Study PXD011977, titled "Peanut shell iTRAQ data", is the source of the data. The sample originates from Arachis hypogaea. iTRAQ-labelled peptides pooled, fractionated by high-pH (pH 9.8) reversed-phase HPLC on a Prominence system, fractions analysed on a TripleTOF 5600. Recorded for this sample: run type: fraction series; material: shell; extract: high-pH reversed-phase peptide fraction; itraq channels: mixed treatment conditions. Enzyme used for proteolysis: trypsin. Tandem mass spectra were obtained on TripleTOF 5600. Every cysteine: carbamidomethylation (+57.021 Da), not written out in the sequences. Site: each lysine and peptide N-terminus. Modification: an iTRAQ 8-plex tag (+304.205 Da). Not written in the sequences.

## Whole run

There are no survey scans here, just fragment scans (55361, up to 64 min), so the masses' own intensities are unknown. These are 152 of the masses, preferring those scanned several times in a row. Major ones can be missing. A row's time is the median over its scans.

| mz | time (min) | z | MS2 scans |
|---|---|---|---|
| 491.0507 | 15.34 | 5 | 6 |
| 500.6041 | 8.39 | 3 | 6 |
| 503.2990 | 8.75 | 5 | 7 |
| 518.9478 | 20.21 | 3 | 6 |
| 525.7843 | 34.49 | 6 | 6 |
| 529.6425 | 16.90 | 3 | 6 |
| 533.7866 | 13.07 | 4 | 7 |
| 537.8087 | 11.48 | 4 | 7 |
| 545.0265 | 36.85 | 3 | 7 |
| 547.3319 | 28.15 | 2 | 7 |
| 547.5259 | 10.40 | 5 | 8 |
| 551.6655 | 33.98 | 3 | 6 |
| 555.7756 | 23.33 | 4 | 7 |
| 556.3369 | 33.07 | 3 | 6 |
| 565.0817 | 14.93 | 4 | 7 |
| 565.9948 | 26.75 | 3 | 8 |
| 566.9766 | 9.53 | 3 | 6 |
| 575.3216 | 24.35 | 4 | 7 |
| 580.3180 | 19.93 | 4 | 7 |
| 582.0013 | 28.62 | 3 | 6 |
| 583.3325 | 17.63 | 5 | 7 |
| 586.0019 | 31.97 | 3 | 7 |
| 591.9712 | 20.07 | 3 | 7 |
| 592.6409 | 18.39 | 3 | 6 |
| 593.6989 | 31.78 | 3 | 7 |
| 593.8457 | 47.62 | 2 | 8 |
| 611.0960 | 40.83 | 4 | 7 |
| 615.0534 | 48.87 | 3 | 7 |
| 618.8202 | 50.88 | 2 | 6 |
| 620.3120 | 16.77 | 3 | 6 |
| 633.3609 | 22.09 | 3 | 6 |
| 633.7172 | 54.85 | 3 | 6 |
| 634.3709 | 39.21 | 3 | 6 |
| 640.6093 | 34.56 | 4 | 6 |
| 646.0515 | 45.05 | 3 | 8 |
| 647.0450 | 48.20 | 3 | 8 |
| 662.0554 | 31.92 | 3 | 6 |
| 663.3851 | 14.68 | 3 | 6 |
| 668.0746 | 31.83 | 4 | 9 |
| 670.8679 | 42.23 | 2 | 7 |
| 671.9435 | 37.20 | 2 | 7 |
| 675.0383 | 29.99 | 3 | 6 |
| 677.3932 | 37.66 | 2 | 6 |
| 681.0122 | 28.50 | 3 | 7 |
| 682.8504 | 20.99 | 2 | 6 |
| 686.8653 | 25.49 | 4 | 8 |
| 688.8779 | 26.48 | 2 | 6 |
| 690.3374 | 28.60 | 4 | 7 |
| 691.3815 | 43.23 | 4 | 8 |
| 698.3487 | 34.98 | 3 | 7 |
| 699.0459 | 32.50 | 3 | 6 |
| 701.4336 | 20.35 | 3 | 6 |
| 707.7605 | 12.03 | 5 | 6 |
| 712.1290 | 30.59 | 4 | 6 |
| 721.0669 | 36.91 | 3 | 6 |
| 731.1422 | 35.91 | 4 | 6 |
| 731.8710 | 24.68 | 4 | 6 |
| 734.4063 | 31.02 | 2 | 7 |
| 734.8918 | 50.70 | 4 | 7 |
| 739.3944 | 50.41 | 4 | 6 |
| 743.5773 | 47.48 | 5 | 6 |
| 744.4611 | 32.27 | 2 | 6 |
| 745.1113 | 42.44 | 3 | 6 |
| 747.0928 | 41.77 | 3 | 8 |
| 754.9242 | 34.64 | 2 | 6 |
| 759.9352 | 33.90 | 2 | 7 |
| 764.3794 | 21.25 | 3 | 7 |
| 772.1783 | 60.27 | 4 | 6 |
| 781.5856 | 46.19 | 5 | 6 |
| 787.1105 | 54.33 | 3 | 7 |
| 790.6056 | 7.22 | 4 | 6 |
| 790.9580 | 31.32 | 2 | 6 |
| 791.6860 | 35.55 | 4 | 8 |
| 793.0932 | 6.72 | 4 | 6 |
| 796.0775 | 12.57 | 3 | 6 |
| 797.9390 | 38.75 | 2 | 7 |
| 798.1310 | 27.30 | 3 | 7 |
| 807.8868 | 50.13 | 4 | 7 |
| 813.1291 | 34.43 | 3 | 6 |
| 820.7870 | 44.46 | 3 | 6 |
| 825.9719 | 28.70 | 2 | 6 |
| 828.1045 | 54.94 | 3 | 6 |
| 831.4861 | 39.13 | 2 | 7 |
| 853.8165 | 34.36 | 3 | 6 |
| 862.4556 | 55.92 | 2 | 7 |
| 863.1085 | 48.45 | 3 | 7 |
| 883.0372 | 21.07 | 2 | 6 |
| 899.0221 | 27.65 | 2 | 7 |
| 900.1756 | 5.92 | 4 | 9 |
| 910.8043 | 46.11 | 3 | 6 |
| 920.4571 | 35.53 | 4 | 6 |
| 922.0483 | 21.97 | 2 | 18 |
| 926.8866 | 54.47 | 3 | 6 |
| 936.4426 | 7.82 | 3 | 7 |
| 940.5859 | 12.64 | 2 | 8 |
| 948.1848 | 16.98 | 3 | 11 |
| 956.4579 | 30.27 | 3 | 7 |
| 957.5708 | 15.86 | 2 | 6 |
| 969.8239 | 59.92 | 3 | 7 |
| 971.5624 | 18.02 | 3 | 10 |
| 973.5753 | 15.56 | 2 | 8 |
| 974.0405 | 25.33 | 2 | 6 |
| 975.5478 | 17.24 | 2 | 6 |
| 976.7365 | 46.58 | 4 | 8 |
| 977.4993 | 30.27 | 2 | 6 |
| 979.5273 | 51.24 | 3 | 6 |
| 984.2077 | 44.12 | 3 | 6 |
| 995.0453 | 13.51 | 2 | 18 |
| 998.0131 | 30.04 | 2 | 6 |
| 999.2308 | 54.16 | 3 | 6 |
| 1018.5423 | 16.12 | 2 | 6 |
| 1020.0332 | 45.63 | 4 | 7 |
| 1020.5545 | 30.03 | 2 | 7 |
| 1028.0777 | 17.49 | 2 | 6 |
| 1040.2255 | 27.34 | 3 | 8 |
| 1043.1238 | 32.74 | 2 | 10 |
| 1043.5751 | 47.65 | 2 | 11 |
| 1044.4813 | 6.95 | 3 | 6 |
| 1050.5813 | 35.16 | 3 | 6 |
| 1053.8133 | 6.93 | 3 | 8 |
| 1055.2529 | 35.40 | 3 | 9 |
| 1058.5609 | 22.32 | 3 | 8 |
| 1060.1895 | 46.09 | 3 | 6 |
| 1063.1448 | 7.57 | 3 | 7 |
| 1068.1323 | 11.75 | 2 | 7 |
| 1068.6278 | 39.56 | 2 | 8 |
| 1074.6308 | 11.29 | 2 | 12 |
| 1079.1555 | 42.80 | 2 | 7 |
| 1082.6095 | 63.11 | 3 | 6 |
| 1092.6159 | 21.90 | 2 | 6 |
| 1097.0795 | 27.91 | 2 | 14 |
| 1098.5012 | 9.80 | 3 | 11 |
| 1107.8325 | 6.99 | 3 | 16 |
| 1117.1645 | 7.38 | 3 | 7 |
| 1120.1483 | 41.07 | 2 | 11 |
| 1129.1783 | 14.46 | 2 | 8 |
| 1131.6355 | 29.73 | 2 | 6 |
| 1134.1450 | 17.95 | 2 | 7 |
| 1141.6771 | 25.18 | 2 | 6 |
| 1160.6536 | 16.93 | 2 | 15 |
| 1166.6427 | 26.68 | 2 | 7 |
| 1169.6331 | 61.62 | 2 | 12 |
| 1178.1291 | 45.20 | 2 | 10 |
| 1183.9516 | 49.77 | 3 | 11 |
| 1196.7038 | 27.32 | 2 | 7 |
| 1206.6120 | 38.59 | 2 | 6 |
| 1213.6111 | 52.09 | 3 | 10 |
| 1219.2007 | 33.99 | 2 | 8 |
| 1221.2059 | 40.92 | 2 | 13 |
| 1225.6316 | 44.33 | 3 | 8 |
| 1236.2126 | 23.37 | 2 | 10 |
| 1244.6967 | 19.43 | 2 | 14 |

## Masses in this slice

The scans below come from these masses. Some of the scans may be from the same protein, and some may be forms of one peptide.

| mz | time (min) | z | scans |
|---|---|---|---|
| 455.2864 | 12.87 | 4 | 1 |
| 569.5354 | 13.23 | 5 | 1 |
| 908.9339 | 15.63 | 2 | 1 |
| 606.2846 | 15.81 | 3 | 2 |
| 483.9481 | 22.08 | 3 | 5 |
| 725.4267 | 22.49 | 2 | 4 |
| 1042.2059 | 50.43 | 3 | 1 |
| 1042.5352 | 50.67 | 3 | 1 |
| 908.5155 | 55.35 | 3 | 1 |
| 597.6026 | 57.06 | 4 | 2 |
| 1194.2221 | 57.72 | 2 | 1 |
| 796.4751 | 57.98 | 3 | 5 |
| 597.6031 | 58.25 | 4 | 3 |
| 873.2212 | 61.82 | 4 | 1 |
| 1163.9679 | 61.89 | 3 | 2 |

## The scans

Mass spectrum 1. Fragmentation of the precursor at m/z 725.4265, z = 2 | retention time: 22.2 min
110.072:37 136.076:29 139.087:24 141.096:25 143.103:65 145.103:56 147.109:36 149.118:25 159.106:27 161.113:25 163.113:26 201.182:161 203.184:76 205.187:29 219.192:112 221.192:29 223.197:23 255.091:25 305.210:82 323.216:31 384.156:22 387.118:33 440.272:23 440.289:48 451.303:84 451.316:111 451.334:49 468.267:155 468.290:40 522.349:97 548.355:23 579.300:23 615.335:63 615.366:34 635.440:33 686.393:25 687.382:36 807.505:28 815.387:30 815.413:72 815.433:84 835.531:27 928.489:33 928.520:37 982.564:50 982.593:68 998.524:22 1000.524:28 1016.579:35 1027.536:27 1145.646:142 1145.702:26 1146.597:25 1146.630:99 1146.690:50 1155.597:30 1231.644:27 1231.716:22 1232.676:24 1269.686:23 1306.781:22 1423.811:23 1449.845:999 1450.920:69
Annotated peaks: 451.316 y1 +K, 522.349 y2 +A, 635.440 y3 +I, 835.531 y5 +AE, 982.593 y6 +F, 468.267 b1 +Y, 615.335 b2 +F, 686.393 b3 +A, 815.433 b4 +E, 928.520 b5 +I, 440.289 a1, 136.076 immonium Y
Peptide candidates:
#1 YFAEIAK	98%
Source protein: NAD(P)H dehydrogenase (quinone) (Ahy_A02g005799, A0A445DRP4)

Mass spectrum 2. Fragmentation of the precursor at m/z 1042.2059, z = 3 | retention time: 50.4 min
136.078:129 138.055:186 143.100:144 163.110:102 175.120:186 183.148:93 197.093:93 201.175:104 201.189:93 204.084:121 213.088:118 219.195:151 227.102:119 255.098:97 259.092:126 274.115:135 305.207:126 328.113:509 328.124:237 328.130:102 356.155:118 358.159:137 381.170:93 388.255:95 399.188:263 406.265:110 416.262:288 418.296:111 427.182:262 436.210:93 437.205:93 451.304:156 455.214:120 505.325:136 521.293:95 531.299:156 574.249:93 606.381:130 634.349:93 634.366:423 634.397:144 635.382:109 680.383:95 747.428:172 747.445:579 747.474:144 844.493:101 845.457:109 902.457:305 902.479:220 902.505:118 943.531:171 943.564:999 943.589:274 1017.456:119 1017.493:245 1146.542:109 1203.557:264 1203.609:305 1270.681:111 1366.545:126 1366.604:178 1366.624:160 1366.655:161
Annotated peaks: 175.120 y1 +R, 416.262 y3 +QL, 531.299 y4 +D, 845.457 y7 +SNL, 902.479 y8 +G, 406.265 b1 +T, 505.325 b2 +V, 634.366 b3 +E, 747.445 b4 +I, 844.493 b5 +P, 943.564 b6 +V, 1270.681 b9 +PDD, 606.381 a3, 328.113 internal PDD, 427.182 internal VPDD, 574.249 internal PDDVF, 136.078 immonium Y
Peptide candidates:
#1 TVEIPVPDDVFGSVYGENGSNLDQLR	90%
Source protein: K Homology domain-containing protein (Ahy_B03g063337, A0A444ZXD6)

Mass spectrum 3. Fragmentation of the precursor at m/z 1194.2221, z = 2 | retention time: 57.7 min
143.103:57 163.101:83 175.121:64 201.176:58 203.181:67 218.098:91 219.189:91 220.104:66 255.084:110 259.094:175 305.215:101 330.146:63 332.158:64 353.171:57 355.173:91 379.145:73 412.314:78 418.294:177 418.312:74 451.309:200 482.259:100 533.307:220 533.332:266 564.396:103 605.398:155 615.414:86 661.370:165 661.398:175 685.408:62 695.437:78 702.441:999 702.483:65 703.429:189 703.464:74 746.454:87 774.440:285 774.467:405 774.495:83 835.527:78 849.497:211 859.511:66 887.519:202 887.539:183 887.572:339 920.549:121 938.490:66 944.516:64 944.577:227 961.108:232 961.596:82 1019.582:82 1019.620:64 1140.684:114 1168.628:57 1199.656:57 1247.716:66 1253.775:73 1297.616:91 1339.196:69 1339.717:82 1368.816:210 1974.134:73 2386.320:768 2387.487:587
Annotated peaks: 451.309 y1 +K, 605.398 y3 +PG, 702.441 y4 +P, 849.497 y5 +F, 920.549 y6 +A, 1019.620 y7 +V, 1247.716 y9 +LD, 418.294 b1 +I, 533.332 b2 +D, 661.370 b3 +Q, 774.467 b4 +I, 887.539 b5 +I, 944.577 b6 +G, 1140.684 b8 +PV, 1253.775 b9 +L, 1368.816 b10 +D, 685.408 y4-17
Peptide candidates:
#1 IDQIIGPVLDVAFPPGK	99%
Source protein: H(+)-transporting two-sector ATPase (Ahy_A08g038872, A0A445BUJ9)

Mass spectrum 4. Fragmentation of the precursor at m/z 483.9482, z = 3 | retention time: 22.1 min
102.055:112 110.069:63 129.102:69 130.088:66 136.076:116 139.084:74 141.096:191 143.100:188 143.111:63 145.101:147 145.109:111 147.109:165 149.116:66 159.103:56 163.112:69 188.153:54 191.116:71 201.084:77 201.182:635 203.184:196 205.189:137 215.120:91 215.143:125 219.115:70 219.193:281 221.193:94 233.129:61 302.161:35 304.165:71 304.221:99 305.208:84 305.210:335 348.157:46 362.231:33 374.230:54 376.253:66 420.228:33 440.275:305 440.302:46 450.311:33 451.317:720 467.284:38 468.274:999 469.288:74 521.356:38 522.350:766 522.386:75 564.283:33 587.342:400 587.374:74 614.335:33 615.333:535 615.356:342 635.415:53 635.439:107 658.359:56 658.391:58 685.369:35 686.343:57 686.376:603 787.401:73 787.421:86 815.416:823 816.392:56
Same neutral mass as scan 1, at another charge and at about the same time. Shared peaks include scan 1's b1, b2, b4, y1, y2 and y3.
Annotated peaks: 451.317 y1 +K, 522.350 y2 +A, 635.439 y3 +I, 468.274 b1 +Y, 615.333 b2 +F, 686.376 b3 +A, 815.416 b4 +E, 374.230 y4-17^2, 440.275 a1, 587.342 a2, 658.391 a3, 787.421 a4, 201.084 internal AE, 102.055 immonium E, 136.076 immonium Y, 305.210 intact tag
Peptide candidates:
#1 YFAEIAK	99%
Source protein: NAD(P)H dehydrogenase (quinone) (Ahy_A02g005799, A0A445DRP4)

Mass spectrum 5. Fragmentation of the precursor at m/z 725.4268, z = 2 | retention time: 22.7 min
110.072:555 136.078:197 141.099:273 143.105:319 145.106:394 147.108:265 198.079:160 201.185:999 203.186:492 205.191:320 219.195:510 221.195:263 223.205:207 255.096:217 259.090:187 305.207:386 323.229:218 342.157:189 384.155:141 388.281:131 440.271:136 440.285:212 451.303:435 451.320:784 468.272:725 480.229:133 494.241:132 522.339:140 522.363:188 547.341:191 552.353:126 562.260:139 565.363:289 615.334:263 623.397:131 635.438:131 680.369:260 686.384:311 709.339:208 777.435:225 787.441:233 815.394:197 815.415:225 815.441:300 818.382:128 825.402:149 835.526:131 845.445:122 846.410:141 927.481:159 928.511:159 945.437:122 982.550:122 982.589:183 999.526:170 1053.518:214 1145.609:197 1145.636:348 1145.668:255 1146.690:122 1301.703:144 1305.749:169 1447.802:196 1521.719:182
Same precursor as scan 1 and at about the same time. Shared peaks include that scan's b2, b3, b4, b5, y1, y3, y5 and y6.
Annotated peaks: 451.320 y1 +K, 522.363 y2 +A, 635.438 y3 +I, 835.526 y5 +AE, 982.589 y6 +F, 468.272 b1 +Y, 615.334 b2 +F, 686.384 b3 +A, 815.415 b4 +E, 928.511 b5 +I, 999.526 b6 +A, 440.285 a1, 136.078 immonium Y
Peptide candidates:
#1 YFAEIAK	95%
Source protein: NAD(P)H dehydrogenase (quinone) (Ahy_A02g005799, A0A445DRP4)

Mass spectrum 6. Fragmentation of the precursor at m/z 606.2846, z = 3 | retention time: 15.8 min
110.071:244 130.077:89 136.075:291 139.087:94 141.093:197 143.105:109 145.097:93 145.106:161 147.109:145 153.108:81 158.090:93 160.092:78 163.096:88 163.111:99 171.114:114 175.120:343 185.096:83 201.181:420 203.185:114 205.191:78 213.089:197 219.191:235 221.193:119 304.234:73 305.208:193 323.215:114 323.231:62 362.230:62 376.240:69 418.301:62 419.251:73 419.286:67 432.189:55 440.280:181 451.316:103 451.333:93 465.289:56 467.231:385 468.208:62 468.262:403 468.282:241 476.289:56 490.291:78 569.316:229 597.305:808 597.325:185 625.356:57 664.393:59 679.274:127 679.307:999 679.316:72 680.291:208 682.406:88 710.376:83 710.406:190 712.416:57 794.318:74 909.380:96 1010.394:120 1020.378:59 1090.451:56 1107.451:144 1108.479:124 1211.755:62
Annotated peaks: 175.120 y1 +R, 467.231 y3 +YE, 679.307 y5 +PD, 794.318 y6 +D, 909.380 y7 +D, 1010.394 y8 +T, 1107.451 y9 +P, 468.282 b1 +Y, 597.325 b2 +E, 710.406 b3 +L, 158.090 y1-17, 1090.451 y9-17, 440.280 a1, 569.316 a2, 682.406 a3, 136.075 immonium Y
Peptide candidates:
#1 YELPTDDPDYER	99%
Source protein: RING-type E3 ubiquitin transferase (Ahy_B05g074388, A0A444YYR2)

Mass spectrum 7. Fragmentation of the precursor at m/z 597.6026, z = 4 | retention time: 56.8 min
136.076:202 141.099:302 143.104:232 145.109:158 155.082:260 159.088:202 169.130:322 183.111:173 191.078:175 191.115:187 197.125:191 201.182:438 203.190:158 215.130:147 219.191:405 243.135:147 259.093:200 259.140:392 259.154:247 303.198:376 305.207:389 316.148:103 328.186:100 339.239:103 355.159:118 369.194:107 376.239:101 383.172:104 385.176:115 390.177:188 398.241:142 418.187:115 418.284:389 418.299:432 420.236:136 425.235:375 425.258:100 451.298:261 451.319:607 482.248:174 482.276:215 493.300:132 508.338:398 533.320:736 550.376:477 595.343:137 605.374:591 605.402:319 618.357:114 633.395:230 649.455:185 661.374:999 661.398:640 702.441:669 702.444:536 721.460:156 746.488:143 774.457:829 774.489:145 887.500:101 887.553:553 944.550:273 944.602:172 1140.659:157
Same neutral mass as scan 3, in a different charge state. The peaks in common include scan 3's b1, b2, b3, b4, b5, y1, y3 and y4.
Annotated peaks: 451.319 y1 +K, 508.338 y2 +G, 605.402 y3 +P, 303.198 y3^2, 702.444 y4 +P, 425.258 y5^2 +F, 418.299 b1 +I, 533.320 b2 +D, 661.374 b3 +Q, 774.457 b4 +I, 887.553 b5 +I, 633.395 a3, 328.186 internal VLD, 425.235 internal PVLD, 595.343 internal PVLDVA
Peptide candidates:
#1 IDQIIGPVLDVAFPPGK	99%
Source protein: H(+)-transporting two-sector ATPase (Ahy_A08g038872, A0A445BUJ9)

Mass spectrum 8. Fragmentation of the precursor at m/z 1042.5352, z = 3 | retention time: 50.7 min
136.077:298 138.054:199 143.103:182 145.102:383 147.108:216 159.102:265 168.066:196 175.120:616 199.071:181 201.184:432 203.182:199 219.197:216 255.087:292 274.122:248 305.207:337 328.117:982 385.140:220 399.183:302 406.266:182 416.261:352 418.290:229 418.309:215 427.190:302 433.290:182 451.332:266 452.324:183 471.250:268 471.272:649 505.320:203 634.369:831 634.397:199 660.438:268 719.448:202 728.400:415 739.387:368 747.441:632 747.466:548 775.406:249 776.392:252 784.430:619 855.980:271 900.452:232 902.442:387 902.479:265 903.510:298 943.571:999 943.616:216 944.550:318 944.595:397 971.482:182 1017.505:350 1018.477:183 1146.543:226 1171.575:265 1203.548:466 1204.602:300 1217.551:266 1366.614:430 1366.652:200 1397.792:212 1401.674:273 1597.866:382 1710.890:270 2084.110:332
Against scan 2, the neutral mass is about 0.99 Da heavier. Recurring here: that scan's b1, b2, b3, b6, y1, y3 and y8.
Annotated peaks: 175.120 y1 +R, 416.261 y3 +QL, 902.479 y8, 1017.505 y9 +N[Deamidated], 1146.543 y10 +E, 1203.548 y11 +G, 1366.614 y12 +Y, 406.266 b1 +T, 505.320 b2 +V, 634.369 b3 +E, 747.466 b4 +I, 943.571 b6 +PV, 328.117 internal PDD, 136.077 immonium Y
Peptide candidates:
#1 TVEIPVPDDVFGSVYGEN[Deamidated]GSNLDQLR	85%
Source protein: K Homology domain-containing protein (Ahy_B03g063337, A0A444ZXD6)

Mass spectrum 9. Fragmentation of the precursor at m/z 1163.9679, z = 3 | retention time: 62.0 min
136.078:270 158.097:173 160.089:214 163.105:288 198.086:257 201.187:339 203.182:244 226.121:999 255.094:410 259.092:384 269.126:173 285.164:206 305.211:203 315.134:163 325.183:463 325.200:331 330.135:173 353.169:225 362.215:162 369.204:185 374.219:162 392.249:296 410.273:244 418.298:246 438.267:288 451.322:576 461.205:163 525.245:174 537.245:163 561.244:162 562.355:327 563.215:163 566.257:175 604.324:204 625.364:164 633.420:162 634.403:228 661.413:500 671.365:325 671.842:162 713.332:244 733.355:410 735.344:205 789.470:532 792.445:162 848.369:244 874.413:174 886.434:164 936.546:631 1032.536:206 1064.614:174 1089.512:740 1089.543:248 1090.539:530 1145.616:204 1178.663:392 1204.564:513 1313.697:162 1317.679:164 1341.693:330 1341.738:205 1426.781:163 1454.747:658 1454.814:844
Annotated peaks: 733.355 y6, 848.369 y7 +D, 1089.512 y10 +GLA, 1204.564 y11 +D, 392.249 b1 +S, 562.355 b3 +LG, 661.413 b4 +V, 789.470 b5 +Q, 936.546 b6 +F, 1064.614 b7 +Q, 1178.663 b8 +N, 1341.693 b9 +Y, 1454.814 b10 +L, 158.097 y1-17, 136.078 immonium Y
Peptide candidates:
#1 SLGVQFQNYLPQVLPAILDGLADENESVR	90%
Source protein: TOG domain-containing protein (Ahy_A06g027591, A0A445CP60)

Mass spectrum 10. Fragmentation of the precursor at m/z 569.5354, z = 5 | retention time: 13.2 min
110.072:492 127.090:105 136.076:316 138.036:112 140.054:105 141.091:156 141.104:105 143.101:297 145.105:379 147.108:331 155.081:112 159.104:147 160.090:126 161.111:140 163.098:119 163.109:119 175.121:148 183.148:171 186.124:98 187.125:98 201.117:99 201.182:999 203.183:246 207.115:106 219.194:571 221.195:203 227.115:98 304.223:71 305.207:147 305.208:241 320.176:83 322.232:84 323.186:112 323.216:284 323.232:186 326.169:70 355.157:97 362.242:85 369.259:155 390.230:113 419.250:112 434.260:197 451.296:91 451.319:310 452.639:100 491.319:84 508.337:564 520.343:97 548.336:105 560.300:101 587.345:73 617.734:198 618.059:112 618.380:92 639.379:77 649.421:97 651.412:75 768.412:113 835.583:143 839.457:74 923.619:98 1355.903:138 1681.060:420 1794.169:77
Annotated peaks: 451.319 y1 +K, 508.337 y2 +G, 639.379 y3 +M, 768.412 y4 +E, 369.259 b1^2 +K, 923.619 b3 +VS, 1355.903 b4 +K, 452.639 b4^3, 1681.060 b7 +PID, 1794.169 b8 +L, 617.734 b9^3 +G, 491.319 y2-17, 326.169 internal PID
Peptide candidates:
#1 KVSKPIDLGPQEMGK	95%
Source protein: AB hydrolase-1 domain-containing protein (Ahy_A06g027397, A0A445CNK0)

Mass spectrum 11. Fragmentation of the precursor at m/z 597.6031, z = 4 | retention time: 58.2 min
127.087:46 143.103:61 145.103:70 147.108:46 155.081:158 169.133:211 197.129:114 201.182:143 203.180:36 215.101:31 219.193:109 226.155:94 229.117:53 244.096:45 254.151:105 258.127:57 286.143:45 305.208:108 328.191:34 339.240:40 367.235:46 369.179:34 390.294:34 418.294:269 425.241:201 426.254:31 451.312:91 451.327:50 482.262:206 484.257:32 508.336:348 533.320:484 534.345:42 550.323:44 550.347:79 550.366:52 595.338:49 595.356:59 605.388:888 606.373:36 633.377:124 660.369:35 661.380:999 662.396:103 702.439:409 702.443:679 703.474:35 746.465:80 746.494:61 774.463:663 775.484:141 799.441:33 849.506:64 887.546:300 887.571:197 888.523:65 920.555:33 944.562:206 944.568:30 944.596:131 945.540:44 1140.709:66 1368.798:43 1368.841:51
Same precursor as scan 7. Shared peaks include scan 7's b2, b3, b4, b5, y1, y2, y3 and y4.
Annotated peaks: 451.312 y1 +K, 508.336 y2 +G, 605.388 y3 +P, 702.443 y4 +P, 849.506 y5 +F, 920.555 y6 +A, 418.294 b1 +I, 533.320 b2 +D, 661.380 b3 +Q, 774.463 b4 +I, 887.546 b5 +I, 944.568 b6 +G, 1368.798 b10, 633.377 a3, 746.465 a4, 127.087 internal GP-28, 155.081 internal GP, 169.133 internal PV-28, 197.129 internal PV, 215.101 internal DV, 229.117 internal LD, 367.235 internal IGPV, 425.241 internal PVLD, 595.338 internal PVLDVA, 305.208 intact tag
Peptide candidates:
#1 IDQIIGPVLDVAFPPGK	99%
Source protein: H(+)-transporting two-sector ATPase (Ahy_A08g038872, A0A445BUJ9)

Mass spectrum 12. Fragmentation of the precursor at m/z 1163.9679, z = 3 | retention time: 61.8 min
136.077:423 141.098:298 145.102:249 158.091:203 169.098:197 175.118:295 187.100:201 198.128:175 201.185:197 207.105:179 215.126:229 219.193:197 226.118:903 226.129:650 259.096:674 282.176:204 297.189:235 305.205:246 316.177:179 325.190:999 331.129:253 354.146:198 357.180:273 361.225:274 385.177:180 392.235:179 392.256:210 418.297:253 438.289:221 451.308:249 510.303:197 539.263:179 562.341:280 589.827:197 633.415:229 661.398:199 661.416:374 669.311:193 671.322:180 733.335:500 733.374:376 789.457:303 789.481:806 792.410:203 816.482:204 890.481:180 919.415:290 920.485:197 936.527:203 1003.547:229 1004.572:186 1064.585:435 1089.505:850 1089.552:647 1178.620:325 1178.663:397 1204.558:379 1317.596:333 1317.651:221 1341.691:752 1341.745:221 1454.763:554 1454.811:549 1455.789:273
Same precursor as scan 9 and at about the same time. The peaks in common include scan 9's b3, b4, b5, b8, b9, b10, y10 and y11.
Annotated peaks: 175.118 y1 +R, 361.225 y3 +SV, 733.335 y6 +ENE, 919.415 y8 +AD, 1089.505 y10 +GL, 1204.558 y11 +D, 1317.651 y12 +L, 562.341 b3 +SLG, 661.416 b4 +V, 789.481 b5 +Q, 1064.585 b7 +FQ, 1178.663 b8 +N, 1341.691 b9 +Y, 1454.811 b10 +L, 158.091 y1-17, 357.180 internal DGLA, 136.077 immonium Y
Peptide candidates:
#1 SLGVQFQNYLPQVLPAILDGLADENESVR	98%
Source protein: TOG domain-containing protein (Ahy_A06g027591, A0A445CP60)

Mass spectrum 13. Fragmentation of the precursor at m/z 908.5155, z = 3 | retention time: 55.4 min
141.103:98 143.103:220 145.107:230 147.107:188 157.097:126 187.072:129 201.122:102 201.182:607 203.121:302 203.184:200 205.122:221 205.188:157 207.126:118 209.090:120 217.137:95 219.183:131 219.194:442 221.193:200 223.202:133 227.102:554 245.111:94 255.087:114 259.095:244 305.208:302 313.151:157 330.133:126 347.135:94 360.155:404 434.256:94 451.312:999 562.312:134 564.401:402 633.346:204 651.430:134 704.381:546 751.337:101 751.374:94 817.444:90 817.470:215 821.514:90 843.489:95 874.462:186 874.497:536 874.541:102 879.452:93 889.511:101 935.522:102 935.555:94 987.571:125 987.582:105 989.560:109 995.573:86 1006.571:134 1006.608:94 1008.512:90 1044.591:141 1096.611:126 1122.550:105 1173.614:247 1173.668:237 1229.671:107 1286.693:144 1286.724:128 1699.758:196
Annotated peaks: 451.312 y1 +K, 564.401 y2 +L, 651.430 y3 +S, 995.573 y6 +SEQ, 1096.611 y7 +T, 434.256 b1 +E, 562.312 b2 +Q, 633.346 b3 +A, 704.381 b4 +A, 817.470 b5 +L, 874.497 b6 +G, 987.582 b7 +L, 1044.591 b8 +G, 1286.724 b10 +EL
Peptide candidates:
#1 EQAALGLGELIEVTSEQSLK	99%
Source protein: TOG domain-containing protein (Ahy_A06g027591, A0A445CP60)

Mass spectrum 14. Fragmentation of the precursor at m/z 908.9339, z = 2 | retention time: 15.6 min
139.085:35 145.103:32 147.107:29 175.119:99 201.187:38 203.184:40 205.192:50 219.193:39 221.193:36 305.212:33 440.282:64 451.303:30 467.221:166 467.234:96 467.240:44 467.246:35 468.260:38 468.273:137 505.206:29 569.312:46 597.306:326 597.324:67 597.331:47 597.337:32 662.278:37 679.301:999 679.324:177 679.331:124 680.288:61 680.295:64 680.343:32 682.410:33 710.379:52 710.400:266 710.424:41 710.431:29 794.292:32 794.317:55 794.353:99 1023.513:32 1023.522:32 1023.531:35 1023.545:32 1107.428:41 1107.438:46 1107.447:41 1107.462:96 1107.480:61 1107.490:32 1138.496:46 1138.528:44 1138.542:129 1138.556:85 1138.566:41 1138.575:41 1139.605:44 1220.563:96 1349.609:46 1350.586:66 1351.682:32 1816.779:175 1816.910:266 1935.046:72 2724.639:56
Same neutral mass as scan 6, in a different charge state and at about the same time. The peaks in common include that scan's b1, b2, b3, y1, y3, y5, y6 and y9.
Annotated peaks: 175.119 y1 +R, 467.221 y3 +YE, 679.301 y5 +PD, 794.317 y6 +D, 1107.462 y9 +PTD, 1220.563 y10 +L, 1349.609 y11 +E, 468.273 b1 +Y, 597.324 b2 +E, 710.400 b3 +L, 1023.531 b6 +PTD, 1138.556 b7 +D, 662.278 y5-17, 440.282 a1, 682.410 a3, 305.212 intact tag
Peptide candidates:
#1 YELPTDDPDYER	99%
Source protein: RING-type E3 ubiquitin transferase (Ahy_B05g074388, A0A444YYR2)

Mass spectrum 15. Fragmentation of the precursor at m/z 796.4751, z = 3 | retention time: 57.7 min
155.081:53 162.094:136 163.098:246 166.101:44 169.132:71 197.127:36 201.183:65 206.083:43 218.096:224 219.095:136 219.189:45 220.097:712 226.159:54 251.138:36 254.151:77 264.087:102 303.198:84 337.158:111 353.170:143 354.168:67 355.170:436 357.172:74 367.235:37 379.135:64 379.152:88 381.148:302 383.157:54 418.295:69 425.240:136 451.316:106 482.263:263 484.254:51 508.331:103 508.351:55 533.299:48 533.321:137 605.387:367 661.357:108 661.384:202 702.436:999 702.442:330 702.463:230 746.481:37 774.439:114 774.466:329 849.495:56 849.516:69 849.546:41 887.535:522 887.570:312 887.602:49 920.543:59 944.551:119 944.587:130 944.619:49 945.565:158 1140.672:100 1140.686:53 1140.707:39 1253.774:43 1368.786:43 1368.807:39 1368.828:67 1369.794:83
Same neutral mass as scan 11, in a different charge state. Recurring here: scan 11's b6, b10, y1, y2, y3, y4, y5 and y6.
Annotated peaks: 451.316 y1 +K, 226.159 y1^2, 508.331 y2 +G, 605.387 y3 +P, 303.198 y3^2, 702.442 y4 +P, 849.516 y5 +F, 920.543 y6 +A, 418.295 b1 +I, 533.321 b2 +D, 661.384 b3 +Q, 774.466 b4 +I, 887.535 b5 +I, 944.587 b6 +G, 1140.686 b8 +PV, 1253.774 b9 +L, 1368.807 b10 +D, 254.151 internal GPV, 367.235 internal IGPV, 425.240 internal PVLD
Peptide candidates:
#1 IDQIIGPVLDVAFPPGK	99%
Source protein: H(+)-transporting two-sector ATPase (Ahy_A08g038872, A0A445BUJ9)

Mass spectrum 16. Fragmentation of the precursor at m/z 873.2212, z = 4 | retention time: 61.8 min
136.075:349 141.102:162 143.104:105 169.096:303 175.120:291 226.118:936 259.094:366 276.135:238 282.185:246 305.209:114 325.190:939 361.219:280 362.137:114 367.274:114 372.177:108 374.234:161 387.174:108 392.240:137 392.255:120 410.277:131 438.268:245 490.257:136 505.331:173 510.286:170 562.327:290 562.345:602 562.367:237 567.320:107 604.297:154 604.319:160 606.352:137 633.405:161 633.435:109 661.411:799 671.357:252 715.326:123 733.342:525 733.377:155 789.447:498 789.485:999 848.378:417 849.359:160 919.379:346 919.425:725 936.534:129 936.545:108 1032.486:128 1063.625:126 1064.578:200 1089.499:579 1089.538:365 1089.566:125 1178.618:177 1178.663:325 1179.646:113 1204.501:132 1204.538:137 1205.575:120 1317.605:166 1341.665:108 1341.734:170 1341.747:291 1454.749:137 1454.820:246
The same neutral mass as scan 9, at another charge and at about the same time. The peaks in common include that scan's b5, b6, b8, b10, y6, y7, y10 and y11.
Annotated peaks: 175.120 y1 +R, 361.219 y3 +SV, 490.257 y4 +E, 604.297 y5 +N, 733.342 y6 +E, 848.378 y7 +D, 919.425 y8 +A, 1032.486 y9 +L, 1089.499 y10 +G, 1204.538 y11 +D, 1317.605 y12 +L, 392.240 b1 +S, 505.331 b2 +L, 562.345 b3 +G, 661.411 b4 +V, 789.485 b5 +Q, 936.545 b6 +F, 1178.663 b8 +QN, 1341.734 b9 +Y, 1454.820 b10 +L, 715.326 y6-18, 141.102 internal PA-28, 169.096 internal PA, 226.118 internal PQ, 276.135 internal QF, 438.268 internal LPQV, 136.075 immonium Y, 305.209 intact tag
Peptide candidates:
#1 SLGVQFQNYLPQVLPAILDGLADENESVR	99%
Source protein: TOG domain-containing protein (Ahy_A06g027591, A0A445CP60)

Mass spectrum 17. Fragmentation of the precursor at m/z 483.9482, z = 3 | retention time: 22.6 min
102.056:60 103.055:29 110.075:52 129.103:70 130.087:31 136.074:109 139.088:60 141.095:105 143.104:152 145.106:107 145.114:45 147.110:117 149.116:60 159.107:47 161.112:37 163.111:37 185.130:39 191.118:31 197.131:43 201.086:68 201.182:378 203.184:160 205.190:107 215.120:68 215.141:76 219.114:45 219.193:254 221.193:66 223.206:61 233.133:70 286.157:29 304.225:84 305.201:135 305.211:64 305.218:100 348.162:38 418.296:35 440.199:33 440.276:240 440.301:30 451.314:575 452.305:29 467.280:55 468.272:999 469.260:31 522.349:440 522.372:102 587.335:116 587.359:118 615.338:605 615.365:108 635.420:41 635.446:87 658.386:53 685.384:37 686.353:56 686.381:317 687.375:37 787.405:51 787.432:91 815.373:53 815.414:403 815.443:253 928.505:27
The same precursor as scan 4. The peaks in common include that scan's b1, b2, b3, b4, y1, y2 and y3.
Annotated peaks: 451.314 y1 +K, 522.349 y2 +A, 635.446 y3 +I, 468.272 b1 +Y, 615.338 b2 +F, 686.381 b3 +A, 815.414 b4 +E, 928.505 b5 +I, 440.276 a1, 587.359 a2, 658.386 a3, 201.086 internal AE, 136.074 immonium Y, 305.211 intact tag
Peptide candidates:
#1 YFAEIAK	98%
Source protein: NAD(P)H dehydrogenase (quinone) (Ahy_A02g005799, A0A445DRP4)

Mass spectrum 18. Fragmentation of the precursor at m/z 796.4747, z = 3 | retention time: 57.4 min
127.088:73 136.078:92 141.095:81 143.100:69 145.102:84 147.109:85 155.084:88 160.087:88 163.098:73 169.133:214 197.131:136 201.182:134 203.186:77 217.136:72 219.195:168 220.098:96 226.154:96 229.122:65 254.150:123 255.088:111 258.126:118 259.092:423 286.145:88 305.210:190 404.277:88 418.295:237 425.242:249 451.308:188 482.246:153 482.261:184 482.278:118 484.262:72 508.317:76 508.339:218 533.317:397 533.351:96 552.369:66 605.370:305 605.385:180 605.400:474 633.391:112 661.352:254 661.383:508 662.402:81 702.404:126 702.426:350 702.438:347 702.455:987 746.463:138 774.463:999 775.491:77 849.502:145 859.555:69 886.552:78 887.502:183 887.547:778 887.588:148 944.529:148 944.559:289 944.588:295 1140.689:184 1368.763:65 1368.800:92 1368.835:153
The same precursor as scan 15 and at about the same time. The peaks in common include that scan's b4, b5, b8, b10, y2, y3, y4 and y5.
Annotated peaks: 508.339 y2 +GK, 605.385 y3 +P, 702.438 y4 +P, 849.502 y5 +F, 418.295 b1 +I, 533.317 b2 +D, 661.383 b3 +Q, 774.463 b4 +I, 887.547 b5 +I, 944.559 b6 +G, 1140.689 b8 +PV, 1368.800 b10 +LD, 633.391 a3, 746.463 a4, 859.555 a5, 254.150 internal GPV, 305.210 intact tag
Peptide candidates:
#1 IDQIIGPVLDVAFPPGK	99%
Source protein: H(+)-transporting two-sector ATPase (Ahy_A08g038872, A0A445BUJ9)

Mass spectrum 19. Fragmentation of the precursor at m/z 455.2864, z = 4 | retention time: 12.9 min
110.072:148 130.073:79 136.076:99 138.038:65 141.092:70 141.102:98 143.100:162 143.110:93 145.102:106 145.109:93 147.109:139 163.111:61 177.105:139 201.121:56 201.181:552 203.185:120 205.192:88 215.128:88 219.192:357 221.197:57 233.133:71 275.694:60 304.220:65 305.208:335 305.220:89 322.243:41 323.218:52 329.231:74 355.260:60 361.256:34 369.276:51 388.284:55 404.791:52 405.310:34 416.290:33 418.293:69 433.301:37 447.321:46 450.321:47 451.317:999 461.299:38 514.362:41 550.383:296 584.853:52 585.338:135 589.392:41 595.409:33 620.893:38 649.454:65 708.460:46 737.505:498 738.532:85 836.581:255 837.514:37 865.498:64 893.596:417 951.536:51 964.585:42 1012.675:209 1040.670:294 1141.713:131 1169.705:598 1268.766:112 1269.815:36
Annotated peaks: 451.317 y1 +K, 550.383 y2 +V, 275.694 y2^2, 649.454 y3 +V, 737.505 b1 +K, 836.581 b2 +V, 893.596 b3 +G, 1040.670 b4 +F, 1169.705 b5 +E, 1268.766 b6 +V, 964.585 y6-18, 1012.675 a4, 1141.713 a5, 305.208 intact tag
Peptide candidates:
#1 KVGFEVVK	99%
Source protein: Methyltransferase (Ahy_A07g034760, A0A445CCX5)

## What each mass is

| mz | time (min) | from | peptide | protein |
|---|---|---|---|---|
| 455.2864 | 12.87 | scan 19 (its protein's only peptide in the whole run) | KVGFEVVK | Methyltransferase (A0A445CCX5) (rests on one peptide) |
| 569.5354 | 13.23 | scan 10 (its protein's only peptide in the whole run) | KVSKPIDLGPQEMGK | AB hydrolase-1 domain-containing protein (A0A445CNK0) (rests on one peptide) |
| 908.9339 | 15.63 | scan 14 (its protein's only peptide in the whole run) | YELPTDDPDYER | RING-type E3 ubiquitin transferase (A0A444YYR2) (rests on one peptide) |
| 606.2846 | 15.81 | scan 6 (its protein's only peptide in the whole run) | YELPTDDPDYER | RING-type E3 ubiquitin transferase (A0A444YYR2) (rests on one peptide) |
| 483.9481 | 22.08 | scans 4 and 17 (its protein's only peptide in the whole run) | YFAEIAK | NAD(P)H dehydrogenase (quinone) (A0A445DRP4) (rests on one peptide) |
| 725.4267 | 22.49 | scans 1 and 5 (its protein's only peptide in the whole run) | YFAEIAK | NAD(P)H dehydrogenase (quinone) (A0A445DRP4) (rests on one peptide) |
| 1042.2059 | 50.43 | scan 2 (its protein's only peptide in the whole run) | TVEIPVPDDVFGSVYGENGSNLDQLR | K Homology domain-containing protein (A0A444ZXD6) (rests on one peptide) |
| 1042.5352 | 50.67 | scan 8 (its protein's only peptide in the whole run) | TVEIPVPDDVFGSVYGEN[Deamidated]GSNLDQLR | K Homology domain-containing protein (A0A444ZXD6) (rests on one peptide) |
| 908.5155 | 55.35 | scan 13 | EQAALGLGELIEVTSEQSLK | TOG domain-containing protein (A0A445CP60) |
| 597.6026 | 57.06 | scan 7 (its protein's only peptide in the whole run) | IDQIIGPVLDVAFPPGK | H(+)-transporting two-sector ATPase (A0A445BUJ9) (rests on one peptide) |
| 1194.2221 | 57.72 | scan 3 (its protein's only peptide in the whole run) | IDQIIGPVLDVAFPPGK | H(+)-transporting two-sector ATPase (A0A445BUJ9) (rests on one peptide) |
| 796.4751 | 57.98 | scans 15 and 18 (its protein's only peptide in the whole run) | IDQIIGPVLDVAFPPGK | H(+)-transporting two-sector ATPase (A0A445BUJ9) (rests on one peptide) |
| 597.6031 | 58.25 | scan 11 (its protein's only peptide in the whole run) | IDQIIGPVLDVAFPPGK | H(+)-transporting two-sector ATPase (A0A445BUJ9) (rests on one peptide) |
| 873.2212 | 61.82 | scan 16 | SLGVQFQNYLPQVLPAILDGLADENESVR | TOG domain-containing protein (A0A445CP60) |
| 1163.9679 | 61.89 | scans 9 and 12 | SLGVQFQNYLPQVLPAILDGLADENESVR | TOG domain-containing protein (A0A445CP60) |

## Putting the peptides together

- Scans 9, 12, 13 and 16: 2 peptides of TOG domain-containing protein (Ahy_A06g027591, A0A445CP60). These scans cover residues 1759-1787 and 2280-2299 of its 2713 residues.